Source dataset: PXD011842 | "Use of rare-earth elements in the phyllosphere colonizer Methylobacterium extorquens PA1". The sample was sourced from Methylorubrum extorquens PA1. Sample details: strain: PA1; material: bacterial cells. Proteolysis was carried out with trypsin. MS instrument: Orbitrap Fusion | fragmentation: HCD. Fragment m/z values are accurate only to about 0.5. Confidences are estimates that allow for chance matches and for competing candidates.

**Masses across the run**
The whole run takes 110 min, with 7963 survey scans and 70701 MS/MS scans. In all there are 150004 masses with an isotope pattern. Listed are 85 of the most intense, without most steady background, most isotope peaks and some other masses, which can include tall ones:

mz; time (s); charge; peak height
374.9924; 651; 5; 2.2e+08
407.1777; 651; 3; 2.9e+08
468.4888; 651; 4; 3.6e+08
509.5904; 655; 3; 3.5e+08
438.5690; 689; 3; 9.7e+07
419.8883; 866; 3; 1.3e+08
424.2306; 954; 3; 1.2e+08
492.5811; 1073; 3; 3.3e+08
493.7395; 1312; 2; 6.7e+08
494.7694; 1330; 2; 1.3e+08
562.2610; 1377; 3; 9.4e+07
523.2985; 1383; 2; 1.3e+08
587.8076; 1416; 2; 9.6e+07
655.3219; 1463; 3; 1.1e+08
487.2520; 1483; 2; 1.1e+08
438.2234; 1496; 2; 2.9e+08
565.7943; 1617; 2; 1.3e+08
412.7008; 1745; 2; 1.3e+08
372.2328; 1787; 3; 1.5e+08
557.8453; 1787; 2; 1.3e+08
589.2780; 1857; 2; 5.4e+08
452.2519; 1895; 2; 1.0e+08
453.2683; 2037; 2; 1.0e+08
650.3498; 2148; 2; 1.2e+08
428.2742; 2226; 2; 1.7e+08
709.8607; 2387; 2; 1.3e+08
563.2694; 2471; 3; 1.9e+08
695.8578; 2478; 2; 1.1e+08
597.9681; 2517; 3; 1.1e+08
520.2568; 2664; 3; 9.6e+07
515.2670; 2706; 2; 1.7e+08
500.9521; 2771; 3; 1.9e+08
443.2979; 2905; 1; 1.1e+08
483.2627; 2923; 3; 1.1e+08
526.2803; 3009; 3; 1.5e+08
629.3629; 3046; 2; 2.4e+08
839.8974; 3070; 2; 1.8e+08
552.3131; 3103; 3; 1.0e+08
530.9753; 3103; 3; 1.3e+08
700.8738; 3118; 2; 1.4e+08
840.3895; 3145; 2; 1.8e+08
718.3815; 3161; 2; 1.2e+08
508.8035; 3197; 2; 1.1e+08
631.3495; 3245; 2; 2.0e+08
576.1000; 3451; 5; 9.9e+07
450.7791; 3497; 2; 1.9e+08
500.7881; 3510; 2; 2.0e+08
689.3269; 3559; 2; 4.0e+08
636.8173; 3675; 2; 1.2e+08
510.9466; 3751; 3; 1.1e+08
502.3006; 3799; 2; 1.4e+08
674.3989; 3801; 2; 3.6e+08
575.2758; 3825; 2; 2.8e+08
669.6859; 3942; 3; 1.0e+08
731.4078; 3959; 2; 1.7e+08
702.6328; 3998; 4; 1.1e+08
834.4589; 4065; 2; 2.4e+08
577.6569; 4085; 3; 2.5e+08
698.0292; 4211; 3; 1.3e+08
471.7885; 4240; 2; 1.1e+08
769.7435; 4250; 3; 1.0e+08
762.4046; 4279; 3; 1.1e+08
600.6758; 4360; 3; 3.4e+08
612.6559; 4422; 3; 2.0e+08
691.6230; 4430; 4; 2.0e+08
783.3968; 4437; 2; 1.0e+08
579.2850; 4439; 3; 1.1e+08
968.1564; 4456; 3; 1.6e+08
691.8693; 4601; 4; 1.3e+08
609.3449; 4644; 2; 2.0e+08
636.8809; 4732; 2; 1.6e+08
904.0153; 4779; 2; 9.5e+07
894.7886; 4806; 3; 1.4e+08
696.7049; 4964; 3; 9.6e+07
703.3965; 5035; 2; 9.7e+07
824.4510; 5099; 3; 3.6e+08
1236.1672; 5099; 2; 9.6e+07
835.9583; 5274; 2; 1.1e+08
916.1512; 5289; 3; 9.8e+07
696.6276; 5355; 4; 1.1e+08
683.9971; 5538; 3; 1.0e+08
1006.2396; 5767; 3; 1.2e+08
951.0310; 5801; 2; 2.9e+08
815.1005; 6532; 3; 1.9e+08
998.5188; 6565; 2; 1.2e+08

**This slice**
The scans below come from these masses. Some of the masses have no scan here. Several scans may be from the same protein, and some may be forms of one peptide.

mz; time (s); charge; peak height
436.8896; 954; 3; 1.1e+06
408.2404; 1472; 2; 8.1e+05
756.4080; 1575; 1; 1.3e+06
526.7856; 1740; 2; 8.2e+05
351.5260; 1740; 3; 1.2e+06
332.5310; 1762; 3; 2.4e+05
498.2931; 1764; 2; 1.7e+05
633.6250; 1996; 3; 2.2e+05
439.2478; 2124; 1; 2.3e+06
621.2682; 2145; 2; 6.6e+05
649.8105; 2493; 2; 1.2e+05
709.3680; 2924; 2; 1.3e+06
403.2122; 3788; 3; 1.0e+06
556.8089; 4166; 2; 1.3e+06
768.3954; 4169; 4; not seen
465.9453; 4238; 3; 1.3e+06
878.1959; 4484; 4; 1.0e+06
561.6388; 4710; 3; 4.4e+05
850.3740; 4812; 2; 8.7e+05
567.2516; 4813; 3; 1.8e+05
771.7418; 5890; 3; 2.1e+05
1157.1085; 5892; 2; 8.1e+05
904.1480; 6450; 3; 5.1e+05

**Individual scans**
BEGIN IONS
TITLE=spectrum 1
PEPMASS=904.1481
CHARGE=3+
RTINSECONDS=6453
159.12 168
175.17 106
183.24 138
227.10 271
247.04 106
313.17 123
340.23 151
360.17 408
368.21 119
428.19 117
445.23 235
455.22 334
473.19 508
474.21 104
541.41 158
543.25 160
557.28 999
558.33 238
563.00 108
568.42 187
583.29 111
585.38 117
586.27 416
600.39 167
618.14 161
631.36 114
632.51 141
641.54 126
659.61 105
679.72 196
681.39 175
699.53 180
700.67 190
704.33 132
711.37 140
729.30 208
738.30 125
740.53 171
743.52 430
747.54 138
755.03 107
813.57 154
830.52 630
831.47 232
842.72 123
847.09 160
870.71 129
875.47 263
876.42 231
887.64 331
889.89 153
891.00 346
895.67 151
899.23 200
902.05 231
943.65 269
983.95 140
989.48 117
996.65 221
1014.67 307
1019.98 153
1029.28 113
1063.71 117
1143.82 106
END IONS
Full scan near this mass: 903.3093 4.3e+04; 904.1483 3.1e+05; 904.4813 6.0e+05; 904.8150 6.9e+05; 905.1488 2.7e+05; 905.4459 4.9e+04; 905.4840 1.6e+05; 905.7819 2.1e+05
Match: MDILILGGAGQVGTELQALSWPEGVR (fairly high, 90%)
Peaks accounted for: immonium W 159.12 | y1 175.17 | b2 247.04 | b3 360.17 | b4-H2O 455.22 | b4 473.19 | b4 13C 474.21 | y5 557.28 | y5 13C 558.33 | b5-H2O 568.42 | b5 586.27 | b6 699.53 | y6 743.52 | b8 813.57 | y7 830.52 | y7 13C 831.47 | y8 943.65 | y9-H2O 996.65 | y9 1014.67

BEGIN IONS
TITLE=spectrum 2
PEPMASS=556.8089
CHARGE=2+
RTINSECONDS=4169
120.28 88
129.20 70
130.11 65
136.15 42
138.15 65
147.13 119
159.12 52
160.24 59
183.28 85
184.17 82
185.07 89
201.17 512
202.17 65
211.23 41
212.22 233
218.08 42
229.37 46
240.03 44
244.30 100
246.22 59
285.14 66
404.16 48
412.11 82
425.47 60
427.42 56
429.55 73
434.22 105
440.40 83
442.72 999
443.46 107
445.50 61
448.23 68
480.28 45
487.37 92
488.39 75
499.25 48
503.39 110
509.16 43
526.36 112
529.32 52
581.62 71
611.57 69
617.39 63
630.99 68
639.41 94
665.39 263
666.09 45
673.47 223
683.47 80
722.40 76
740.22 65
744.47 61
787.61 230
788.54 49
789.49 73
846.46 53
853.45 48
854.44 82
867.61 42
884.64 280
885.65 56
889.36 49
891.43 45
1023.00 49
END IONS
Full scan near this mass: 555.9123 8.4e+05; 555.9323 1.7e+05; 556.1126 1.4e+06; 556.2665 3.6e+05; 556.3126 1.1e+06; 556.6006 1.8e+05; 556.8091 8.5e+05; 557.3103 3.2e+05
Match: DLPNWQIVK (high, 99%)
Peaks accounted for: y1-H2O 129.20 | y1 147.13 | immonium W 159.12 | a2 201.17 | b2-H2O 211.23 | y4(2+) 244.30 | y2 246.22 | b4 440.40 | y7(2+) 442.72 | y4 487.37 | y5 673.47 | y6 787.61 | y6 13C 788.54 | y7 884.64 | y7 13C 885.65

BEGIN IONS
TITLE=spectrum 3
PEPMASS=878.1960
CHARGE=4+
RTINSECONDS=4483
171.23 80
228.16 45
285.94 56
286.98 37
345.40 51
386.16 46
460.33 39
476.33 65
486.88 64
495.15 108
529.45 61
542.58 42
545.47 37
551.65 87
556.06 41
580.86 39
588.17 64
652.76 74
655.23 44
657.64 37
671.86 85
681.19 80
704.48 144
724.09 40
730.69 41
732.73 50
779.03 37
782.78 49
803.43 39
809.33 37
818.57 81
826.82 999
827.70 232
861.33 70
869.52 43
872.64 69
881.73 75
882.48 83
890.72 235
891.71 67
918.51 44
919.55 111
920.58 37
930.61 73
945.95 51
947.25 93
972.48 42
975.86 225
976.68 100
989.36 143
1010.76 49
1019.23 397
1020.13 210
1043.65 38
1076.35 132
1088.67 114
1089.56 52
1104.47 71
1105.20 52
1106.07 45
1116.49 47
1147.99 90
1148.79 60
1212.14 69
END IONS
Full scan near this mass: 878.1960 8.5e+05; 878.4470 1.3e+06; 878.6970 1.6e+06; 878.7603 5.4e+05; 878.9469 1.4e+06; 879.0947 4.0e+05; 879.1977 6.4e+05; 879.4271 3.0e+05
Match: RAMGLNC(cam)DAVQSGISGLQPFSC(cam)PLPSPRPLGAR (high, 99%)
Peaks accounted for: b9(2+) or y5-H2O 495.15 | b5 529.45 | y11(2+) 580.86 | b13(2+) 681.19 | y13(2+) 704.48 | b7 803.43 | b16(2+) 809.33 | y15(2+) 826.82 | y16(2+) 890.72 | b8 918.51 | y17(2+) 947.25 | b9-NH3 972.48 | y18(2+) 975.86 | b9 989.36 | y19(2+) 1019.23 | b10 1088.67 | b10 13C 1089.56 | y22(2+) 1147.99

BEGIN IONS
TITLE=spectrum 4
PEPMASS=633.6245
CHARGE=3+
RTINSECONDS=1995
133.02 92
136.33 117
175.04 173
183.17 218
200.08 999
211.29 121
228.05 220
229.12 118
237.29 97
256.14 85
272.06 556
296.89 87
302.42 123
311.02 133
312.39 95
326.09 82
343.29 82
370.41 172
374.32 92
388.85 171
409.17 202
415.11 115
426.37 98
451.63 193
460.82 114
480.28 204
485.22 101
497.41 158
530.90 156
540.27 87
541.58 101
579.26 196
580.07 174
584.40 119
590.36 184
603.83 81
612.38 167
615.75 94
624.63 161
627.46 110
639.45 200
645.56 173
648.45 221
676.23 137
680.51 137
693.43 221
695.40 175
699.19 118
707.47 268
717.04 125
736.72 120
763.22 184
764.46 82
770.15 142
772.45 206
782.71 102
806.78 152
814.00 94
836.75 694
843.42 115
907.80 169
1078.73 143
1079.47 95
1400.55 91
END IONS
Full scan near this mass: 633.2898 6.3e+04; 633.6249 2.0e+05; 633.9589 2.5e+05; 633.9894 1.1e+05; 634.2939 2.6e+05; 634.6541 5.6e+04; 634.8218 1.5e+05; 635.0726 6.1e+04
Match: NIDC(cam)TGC(cam)GNTLNVAHPR (high, 99%)
Peaks accounted for: y1 175.04 | a2 200.08 | b2 228.05 | y2 272.06 | b3-NH3 326.09 | y3 409.17 | y4 480.28 | y10-H2O(2+) 530.90 | y10(2+) 540.27 | y5 579.26 | b11(2+) 603.83 | y12-H2O(2+) 639.45 | y12(2+) 648.45 | y6 693.43 | b14-H2O(2+) 736.72 | y15(2+) 836.75

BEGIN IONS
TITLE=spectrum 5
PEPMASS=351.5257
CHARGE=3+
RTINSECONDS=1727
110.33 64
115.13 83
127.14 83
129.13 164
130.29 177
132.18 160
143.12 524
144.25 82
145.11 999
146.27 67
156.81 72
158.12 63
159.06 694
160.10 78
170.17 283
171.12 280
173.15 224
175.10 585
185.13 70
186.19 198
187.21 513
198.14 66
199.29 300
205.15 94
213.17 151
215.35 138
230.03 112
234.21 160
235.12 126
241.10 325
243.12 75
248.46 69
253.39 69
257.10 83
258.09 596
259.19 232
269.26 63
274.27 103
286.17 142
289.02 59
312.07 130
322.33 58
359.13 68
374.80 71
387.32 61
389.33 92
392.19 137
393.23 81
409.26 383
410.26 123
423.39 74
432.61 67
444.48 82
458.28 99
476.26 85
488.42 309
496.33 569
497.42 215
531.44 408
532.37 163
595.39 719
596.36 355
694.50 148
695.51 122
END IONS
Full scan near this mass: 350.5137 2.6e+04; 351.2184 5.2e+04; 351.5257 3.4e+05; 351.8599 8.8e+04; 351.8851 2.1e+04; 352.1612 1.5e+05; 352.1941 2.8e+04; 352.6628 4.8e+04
Match: TAWVVSPHR (high, 99%)
Peaks accounted for: a2 145.11 | y2(2+) 156.81 | y1-NH3 158.12 | immonium W 159.06 | b2 173.15 | y1 175.10 | y3(2+) 205.15 | b3 359.13 | y3 409.26 | y3 13C 410.26 | b4 458.28 | y8(2+) 476.26 | y4 496.33 | y4 13C 497.42 | y5 595.39 | y5 13C 596.36 | y6 694.50

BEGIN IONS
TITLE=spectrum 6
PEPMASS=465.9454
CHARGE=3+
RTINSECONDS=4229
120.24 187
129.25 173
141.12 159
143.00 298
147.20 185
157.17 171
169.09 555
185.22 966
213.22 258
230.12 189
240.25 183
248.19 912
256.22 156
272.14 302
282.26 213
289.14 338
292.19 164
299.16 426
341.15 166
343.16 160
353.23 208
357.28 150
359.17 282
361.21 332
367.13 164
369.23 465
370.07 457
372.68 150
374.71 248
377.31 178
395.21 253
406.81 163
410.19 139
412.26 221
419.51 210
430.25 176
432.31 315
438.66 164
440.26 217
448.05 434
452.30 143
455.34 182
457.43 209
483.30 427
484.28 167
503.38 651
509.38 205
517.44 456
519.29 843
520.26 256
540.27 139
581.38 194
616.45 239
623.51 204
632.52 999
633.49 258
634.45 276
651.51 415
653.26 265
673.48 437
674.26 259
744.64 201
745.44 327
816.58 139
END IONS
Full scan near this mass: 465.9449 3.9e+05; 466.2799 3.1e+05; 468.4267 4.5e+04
Match: LNALAPAILAAETK (fairly high, 95%)
Peaks accounted for: y1 147.20 | y2-H2O 230.12 | y2 248.19 | b3 299.16 | y3-H2O 359.17 | y3 377.31 | b4-NH3 395.21 | b4 412.26 | y4-H2O or b9-H2O(2+) 430.25 | a5 455.34 | y9(2+) 457.43 | b5 483.30 | b5 13C 484.28 | y5 519.29 | y5 13C 520.26 | y6 632.52 | y6 13C 633.49 | b7 651.51 | y7 745.44 | y8 816.58

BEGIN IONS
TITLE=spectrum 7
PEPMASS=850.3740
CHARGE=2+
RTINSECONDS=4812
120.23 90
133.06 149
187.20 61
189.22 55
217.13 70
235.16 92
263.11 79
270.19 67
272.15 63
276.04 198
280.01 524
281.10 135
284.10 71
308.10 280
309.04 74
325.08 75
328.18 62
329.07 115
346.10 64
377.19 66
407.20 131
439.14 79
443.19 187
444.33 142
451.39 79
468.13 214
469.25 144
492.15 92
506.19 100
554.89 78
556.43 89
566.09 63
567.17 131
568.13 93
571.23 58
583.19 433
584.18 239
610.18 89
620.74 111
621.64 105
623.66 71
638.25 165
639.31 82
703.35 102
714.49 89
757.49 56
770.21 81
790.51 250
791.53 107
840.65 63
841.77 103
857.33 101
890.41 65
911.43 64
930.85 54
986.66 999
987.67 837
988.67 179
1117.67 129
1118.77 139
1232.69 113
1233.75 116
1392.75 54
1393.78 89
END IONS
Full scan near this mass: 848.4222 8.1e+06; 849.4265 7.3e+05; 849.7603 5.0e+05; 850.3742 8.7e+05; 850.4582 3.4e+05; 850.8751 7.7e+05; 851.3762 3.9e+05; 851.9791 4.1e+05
Match: C(cam)FC(cam)DMPVSFLNGPR (high, 99%)
Peaks accounted for: immonium F 120.23 | a1 133.06 | y2 272.15 | a2 280.01 | b2 308.10 | y3 329.07 | y4 443.19 | b3 468.13 | y5 556.43 | b4 583.19 | y6 703.35 | y7 790.51 | y7 13C 791.53 | y9 986.66 | y10 1117.67 | y11 1232.69 | y12 1392.75

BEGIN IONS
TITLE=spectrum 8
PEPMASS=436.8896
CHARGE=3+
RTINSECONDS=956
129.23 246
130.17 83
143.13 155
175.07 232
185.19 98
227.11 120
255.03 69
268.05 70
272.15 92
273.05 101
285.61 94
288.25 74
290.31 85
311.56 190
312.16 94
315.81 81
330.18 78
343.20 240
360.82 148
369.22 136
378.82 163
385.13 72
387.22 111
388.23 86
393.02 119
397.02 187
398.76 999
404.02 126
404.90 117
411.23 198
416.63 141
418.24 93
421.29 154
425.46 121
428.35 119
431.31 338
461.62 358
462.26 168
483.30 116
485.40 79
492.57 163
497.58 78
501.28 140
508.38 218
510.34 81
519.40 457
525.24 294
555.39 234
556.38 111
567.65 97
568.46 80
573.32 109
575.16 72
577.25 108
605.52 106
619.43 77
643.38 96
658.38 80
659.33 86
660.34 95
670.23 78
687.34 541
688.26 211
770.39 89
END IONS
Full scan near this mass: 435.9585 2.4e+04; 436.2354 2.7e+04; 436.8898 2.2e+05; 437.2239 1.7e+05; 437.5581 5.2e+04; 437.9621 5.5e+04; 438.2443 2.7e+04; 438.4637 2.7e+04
Match: DRDWGGPPPRR (high, 99%)
Peaks accounted for: y1 175.07 | b2-NH3 255.03 | b2 272.15 | y5(2+) 311.56 | b5(2+) 315.81 | b3 387.22 | y10(3+) 398.76 | y3-NH3 411.23 | y3 428.35 | y8(2+) 461.62 | y9(2+) 519.40 | y4 525.24 | b10(2+) 567.65 | b4 573.32 | b6-NH3 670.23 | b6 687.34 | b6 13C 688.26

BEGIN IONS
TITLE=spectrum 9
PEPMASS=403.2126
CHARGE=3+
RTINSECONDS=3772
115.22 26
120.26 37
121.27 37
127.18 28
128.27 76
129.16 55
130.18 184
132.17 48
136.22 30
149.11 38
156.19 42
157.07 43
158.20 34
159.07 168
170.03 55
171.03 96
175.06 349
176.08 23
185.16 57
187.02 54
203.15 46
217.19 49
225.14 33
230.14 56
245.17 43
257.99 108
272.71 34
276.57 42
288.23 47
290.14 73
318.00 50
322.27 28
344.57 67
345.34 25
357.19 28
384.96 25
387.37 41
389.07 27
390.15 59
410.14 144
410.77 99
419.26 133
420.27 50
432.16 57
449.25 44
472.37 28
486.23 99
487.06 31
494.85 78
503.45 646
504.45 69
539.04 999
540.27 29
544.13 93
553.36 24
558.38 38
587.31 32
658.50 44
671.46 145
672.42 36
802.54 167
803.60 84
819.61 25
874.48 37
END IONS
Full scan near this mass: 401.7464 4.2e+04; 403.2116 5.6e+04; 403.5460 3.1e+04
Match: MAWMLRPFR (high, 99%)
Peaks accounted for: immonium W 159.07 | y1 or a2 175.06 | b2 203.15 | y4(2+) 288.23 | y2 322.27 | b3 389.07 | y6(2+) 410.14 | y3 419.26 | y3 13C 420.27 | y7(2+) 503.45 | y8(2+) 539.04 | y5-NH3 671.46 | y5-NH3 13C 672.42 | y6 819.61

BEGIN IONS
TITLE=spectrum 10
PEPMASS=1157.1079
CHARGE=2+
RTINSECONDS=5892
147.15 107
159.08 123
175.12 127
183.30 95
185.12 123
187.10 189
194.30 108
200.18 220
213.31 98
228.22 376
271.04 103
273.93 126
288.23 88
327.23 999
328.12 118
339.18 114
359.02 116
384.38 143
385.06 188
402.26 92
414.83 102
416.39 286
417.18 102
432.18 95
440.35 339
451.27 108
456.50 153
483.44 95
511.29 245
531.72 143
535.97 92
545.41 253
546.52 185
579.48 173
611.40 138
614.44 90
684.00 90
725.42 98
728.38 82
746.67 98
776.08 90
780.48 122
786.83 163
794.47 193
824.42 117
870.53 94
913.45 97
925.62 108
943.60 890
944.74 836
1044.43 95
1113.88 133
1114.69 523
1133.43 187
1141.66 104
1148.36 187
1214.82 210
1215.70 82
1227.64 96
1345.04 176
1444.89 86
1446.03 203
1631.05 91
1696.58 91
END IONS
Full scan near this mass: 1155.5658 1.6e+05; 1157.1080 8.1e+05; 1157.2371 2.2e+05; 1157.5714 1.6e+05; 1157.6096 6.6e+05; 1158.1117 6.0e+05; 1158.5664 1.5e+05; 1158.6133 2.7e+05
Match: NLVLAGDWTETGLPSTIEGAIR (high, 99%)
Peaks accounted for: immonium W 159.08 | y1 175.12 | a2 200.18 | b2 228.22 | y2 288.23 | b3 327.23 | y4 416.39 | b4 440.35 | a5 483.44 | b5 511.29 | y5 545.41 | y9-H2O 925.62 | y9 943.60 | p-H2O(2+) 1148.36 | y12 1214.82 | y12 13C 1215.70 | y14 1444.89 | y15 1631.05

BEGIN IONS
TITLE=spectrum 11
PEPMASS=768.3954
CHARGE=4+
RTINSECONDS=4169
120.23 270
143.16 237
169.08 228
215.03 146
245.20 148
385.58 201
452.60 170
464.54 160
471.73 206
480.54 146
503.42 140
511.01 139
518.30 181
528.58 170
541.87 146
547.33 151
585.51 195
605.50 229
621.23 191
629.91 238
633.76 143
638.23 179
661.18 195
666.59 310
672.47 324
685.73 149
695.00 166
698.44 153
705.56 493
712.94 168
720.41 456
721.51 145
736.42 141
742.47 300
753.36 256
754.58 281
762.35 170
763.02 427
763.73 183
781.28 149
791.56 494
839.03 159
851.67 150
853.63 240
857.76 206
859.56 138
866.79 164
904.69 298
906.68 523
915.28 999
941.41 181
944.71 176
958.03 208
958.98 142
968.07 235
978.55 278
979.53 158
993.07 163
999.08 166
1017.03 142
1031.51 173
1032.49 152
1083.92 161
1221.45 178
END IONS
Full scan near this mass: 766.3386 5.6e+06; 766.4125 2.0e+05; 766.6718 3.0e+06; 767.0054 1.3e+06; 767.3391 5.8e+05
Match: GLPASGFAGGNVTIPHKEAAYQLADSLTER (fairly high, 90%)
Peaks accounted for: immonium F 120.23 | a2 143.16 | y4 518.30 | y5 605.50 | y6 720.41 | y6 13C 721.51 | y7 791.56 | y15(2+) 866.79 | y8 904.69 | y16(2+) 915.28 | y23(2+) 1221.45

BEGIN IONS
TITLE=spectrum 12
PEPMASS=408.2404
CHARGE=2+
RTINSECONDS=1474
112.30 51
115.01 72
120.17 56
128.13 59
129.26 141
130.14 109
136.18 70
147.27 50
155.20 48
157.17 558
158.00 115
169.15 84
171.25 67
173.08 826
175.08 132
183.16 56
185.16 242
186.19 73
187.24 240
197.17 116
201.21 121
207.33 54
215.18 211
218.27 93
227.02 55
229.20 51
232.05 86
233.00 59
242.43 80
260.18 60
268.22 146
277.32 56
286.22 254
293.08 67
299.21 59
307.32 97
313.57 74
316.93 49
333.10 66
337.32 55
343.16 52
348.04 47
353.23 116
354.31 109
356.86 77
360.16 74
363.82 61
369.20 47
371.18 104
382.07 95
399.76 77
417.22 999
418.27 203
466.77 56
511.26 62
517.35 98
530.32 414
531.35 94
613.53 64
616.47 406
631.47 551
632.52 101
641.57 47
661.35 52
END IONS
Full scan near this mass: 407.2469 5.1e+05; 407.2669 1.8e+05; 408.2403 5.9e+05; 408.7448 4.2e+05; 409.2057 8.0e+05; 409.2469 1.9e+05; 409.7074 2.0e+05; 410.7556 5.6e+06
Match: ALTLGQGR (high, 99%)
Peaks accounted for: a2 157.17 | y1 175.08 | b2 185.16 | y2-NH3 215.18 | y2 232.05 | b3-H2O 268.22 | b3 286.22 | y3-NH3 343.16 | y3 360.16 | y4 417.22 | y4 13C 418.27 | y5 530.32 | y5 13C 531.35 | y6 631.47 | y6 13C 632.52

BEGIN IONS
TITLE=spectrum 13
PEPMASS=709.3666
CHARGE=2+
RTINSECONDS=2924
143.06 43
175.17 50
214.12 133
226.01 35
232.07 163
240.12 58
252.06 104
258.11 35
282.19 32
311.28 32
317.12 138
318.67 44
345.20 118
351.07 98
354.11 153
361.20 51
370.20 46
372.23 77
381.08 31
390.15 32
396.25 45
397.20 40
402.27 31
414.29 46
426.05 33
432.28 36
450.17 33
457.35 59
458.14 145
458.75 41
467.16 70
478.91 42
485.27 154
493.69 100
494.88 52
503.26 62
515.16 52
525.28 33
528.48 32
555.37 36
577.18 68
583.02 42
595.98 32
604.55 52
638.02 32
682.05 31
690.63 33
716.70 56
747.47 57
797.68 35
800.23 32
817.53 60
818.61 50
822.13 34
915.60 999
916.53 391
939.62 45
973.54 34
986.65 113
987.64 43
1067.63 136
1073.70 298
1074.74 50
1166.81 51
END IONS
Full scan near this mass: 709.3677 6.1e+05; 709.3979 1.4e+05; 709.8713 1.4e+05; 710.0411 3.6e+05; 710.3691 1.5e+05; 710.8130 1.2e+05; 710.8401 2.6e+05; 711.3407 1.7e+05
Match: SSGLSAPAGLSEVSR (high, 99%)
Peaks accounted for: b3-H2O 214.12 | b3 232.07 | a4 317.12 | b4 345.20 | y3 361.20 | b5-H2O 414.29 | b5 432.28 | y9(2+) 458.14 | b6-H2O 485.27 | y10(2+) 493.69 | b6 503.26 | y5 577.18 | y7 747.47 | y9 915.60 | y9 13C 916.53 | y10 986.65 | y10 13C 987.64 | y11 1073.70 | y11 13C 1074.74

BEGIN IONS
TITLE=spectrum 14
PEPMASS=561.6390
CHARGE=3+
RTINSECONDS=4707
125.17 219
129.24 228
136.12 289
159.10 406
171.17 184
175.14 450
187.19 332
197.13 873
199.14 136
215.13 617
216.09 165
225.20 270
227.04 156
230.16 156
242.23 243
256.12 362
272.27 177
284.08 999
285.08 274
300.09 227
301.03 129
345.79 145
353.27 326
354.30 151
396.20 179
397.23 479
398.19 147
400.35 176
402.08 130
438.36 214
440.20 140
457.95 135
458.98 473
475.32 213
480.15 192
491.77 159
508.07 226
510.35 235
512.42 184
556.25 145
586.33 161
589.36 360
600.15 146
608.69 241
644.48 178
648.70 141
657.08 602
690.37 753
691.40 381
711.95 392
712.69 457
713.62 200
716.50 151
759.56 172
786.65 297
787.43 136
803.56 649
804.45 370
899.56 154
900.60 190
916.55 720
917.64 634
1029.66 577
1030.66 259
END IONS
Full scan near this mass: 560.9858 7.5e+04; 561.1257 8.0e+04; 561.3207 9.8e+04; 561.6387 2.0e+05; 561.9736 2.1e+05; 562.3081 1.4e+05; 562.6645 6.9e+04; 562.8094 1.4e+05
Match: EIQPWILLTNYHR (high, 99%)
Peaks accounted for: immonium Y 136.12 | immonium W 159.10 | y1 175.14 | a2 215.13 | b2-H2O 225.20 | y5(2+) 345.79 | b3-H2O 353.27 | y7(2+) 458.98 | y3 475.32 | y4 589.36 | y9(2+) 608.69 | y10(2+) 657.08 | y5 690.37 | y5 13C 691.40 | y6 803.56 | y6 13C 804.45 | y7-NH3 899.56 | y7 916.55 | y8 1029.66 | y8 13C 1030.66

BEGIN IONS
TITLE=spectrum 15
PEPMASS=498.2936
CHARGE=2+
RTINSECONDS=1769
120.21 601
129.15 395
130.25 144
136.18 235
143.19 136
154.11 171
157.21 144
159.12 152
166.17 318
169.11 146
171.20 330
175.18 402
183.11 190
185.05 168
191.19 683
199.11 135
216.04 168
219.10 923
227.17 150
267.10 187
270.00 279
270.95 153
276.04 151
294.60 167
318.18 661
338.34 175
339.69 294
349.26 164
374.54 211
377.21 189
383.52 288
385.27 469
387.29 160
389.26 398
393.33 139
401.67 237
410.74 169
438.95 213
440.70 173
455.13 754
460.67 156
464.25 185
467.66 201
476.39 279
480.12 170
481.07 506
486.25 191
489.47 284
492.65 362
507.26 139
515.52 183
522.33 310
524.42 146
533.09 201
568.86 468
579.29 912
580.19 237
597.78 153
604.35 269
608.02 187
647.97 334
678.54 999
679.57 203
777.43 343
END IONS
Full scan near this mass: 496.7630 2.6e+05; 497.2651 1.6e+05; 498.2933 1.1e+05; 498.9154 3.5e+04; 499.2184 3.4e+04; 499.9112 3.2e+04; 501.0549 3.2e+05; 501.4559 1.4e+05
Match: AFVVGHPIR (high, 99%)
Peaks accounted for: immonium F 120.21 | y1 175.18 | a2 191.19 | b2 219.10 | b3 318.18 | y6(2+) 339.69 | y3 385.27 | y7(2+) 389.26 | p-H2O(2+) 489.47 | y4 522.33 | y5 579.29 | y5 13C 580.19 | y6 678.54 | y6 13C 679.57 | y7 777.43

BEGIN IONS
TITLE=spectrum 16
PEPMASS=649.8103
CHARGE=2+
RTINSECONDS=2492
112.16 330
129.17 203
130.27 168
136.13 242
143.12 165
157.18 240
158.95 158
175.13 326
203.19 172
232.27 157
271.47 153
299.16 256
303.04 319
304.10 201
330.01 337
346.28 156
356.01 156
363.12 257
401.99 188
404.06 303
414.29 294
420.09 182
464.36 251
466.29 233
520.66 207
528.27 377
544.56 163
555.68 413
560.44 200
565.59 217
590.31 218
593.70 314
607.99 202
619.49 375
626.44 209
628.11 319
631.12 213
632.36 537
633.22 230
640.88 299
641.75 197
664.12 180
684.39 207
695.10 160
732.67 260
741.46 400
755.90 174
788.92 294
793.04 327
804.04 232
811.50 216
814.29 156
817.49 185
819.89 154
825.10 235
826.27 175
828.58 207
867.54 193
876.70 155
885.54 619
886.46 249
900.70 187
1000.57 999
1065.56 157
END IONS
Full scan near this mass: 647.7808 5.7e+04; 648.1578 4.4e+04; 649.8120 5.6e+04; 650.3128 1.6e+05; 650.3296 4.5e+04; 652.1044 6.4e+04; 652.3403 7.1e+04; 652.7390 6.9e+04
Match: LGQDGSGFAYAGR (high, 99%)
Peaks accounted for: immonium Y 136.13 | a2 143.12 | y1-H2O 157.18 | y1 175.13 | y2 232.27 | b3 299.16 | b4 414.29 | y4 466.29 | y12(2+) 593.70 | p-H2O(2+) 640.88 | y6 684.39 | y7 741.46 | y8 828.58 | y9-H2O 867.54 | y9 885.54 | y9 13C 886.46 | y10 1000.57

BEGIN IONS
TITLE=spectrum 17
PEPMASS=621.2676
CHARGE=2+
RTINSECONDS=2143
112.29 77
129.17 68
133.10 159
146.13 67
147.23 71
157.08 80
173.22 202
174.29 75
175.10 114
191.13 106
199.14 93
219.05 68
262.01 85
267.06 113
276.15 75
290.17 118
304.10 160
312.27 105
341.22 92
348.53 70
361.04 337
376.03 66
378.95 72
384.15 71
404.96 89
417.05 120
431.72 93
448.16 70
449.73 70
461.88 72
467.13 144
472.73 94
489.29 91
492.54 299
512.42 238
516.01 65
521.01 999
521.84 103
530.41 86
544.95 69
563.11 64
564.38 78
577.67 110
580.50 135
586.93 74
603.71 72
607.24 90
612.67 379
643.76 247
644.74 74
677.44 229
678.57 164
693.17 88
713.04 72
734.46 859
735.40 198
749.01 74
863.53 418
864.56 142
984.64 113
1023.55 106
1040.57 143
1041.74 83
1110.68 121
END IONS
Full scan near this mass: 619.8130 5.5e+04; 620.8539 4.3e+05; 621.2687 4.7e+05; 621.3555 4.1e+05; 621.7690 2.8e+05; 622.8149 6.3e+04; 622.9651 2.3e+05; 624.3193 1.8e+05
Match: MSC(cam)EGPLYER (high, 99%)
Peaks accounted for: y1-H2O 157.08 | y1 175.10 | a2 191.13 | b2 219.05 | y2 304.10 | b3-H2O 361.04 | y3 467.13 | y8(2+) 512.42 | y4 580.50 | p-H2O(2+) 612.67 | y5 677.44 | y6 734.46 | y6 13C 735.40 | y7 863.53 | y7 13C 864.56 | y8 1023.55 | y9 1110.68

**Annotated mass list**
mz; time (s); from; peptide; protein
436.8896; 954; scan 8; DRDWGGPPPRR; Uncharacterized protein (A0A2N9ARY1)
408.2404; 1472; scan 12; ALTLGQGR; Putative oxidoreductase, putative amine oxidase (A0A2N9ATL2)
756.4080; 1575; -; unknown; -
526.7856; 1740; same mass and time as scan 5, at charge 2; TAWVVSPHR; dTDP-4-dehydrorhamnose reductase (B7KNS2)
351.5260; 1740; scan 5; TAWVVSPHR; dTDP-4-dehydrorhamnose reductase (B7KNS2)
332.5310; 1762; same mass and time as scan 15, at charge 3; AFVVGHPIR; aroE
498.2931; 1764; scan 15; AFVVGHPIR; aroE
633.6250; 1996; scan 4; NIDC(cam)TGC(cam)GNTLNVAHPR; Glycogen debranching enzyme GlgX (A0A1S1P6W5)
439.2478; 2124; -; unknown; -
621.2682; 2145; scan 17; MSC(cam)EGPLYER; Putative oxidoreductase, putative amine oxidase (A0A2N9ATL2)
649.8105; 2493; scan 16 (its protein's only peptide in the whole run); LGQDGSGFAYAGR; DUF898 domain-containing protein (A0A2N9AT80) (rests on one peptide)
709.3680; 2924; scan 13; SSGLSAPAGLSEVSR; Uncharacterized protein (A0A1S1P059)
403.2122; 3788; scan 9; MAWMLRPFR; Uncharacterized protein (A0A1S1P059)
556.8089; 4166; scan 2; DLPNWQIVK; Putative oxidoreductase, putative amine oxidase (A0A2N9ATL2)
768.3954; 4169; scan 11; GLPASGFAGGNVTIPHKEAAYQLADSLTER; aroE
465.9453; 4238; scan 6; LNALAPAILAAETK; dTDP-4-dehydrorhamnose reductase (B7KNS2)
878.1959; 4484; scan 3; RAMGLNC(cam)DAVQSGISGLQPFSC(cam)PLPSPRPLGAR; Uncharacterized protein (A0A2N9ARY1)
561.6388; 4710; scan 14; EIQPWILLTNYHR; amn
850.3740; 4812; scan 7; C(cam)FC(cam)DMPVSFLNGPR; Uncharacterized protein (A0A2N9ARY1)
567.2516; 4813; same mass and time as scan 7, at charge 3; C(cam)FC(cam)DMPVSFLNGPR; Uncharacterized protein (A0A2N9ARY1)
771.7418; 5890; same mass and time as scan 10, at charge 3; NLVLAGDWTETGLPSTIEGAIR; Putative oxidoreductase, putative amine oxidase (A0A2N9ATL2)
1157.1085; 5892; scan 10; NLVLAGDWTETGLPSTIEGAIR; Putative oxidoreductase, putative amine oxidase (A0A2N9ATL2)
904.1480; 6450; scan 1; MDILILGGAGQVGTELQALSWPEGVR; dTDP-4-dehydrorhamnose reductase (B7KNS2)

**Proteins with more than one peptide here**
- Scans 1, 5 and 6: 3 peptides of dTDP-4-dehydrorhamnose reductase (Mchl_2671, B7KNS2, Methylorubrum extorquens). These scans cover residues 1-26, 77-90 and 148-156 of its 296 residues.
- Scans 2, 10, 12 and 17: 4 peptides of Putative oxidoreductase, putative amine oxidase (TK0001_4082, A0A2N9ATL2, Methylorubrum extorquens). These scans cover residues 153-162, 235-242, 355-363 and 388-409 of its 433 residues.
- Scans 3, 7 and 8: 3 peptides of Uncharacterized protein (TK0001_3328, A0A2N9ARY1, Methylorubrum extorquens). These scans cover residues 44-100 of its 108 residues.
- Scans 9 and 13: 2 peptides of Uncharacterized protein (BK022_21950, A0A1S1P059, Methylorubrum extorquens). These scans cover residues 2-16 and 91-99 of its 105 residues.
- Scans 11 and 15: 2 peptides of Shikimate dehydrogenase (NADP(+)) (aroE, A0AAX3WLM5, Methylorubrum extorquens). These scans cover residues 5-13 and 50-79 of its 278 residues.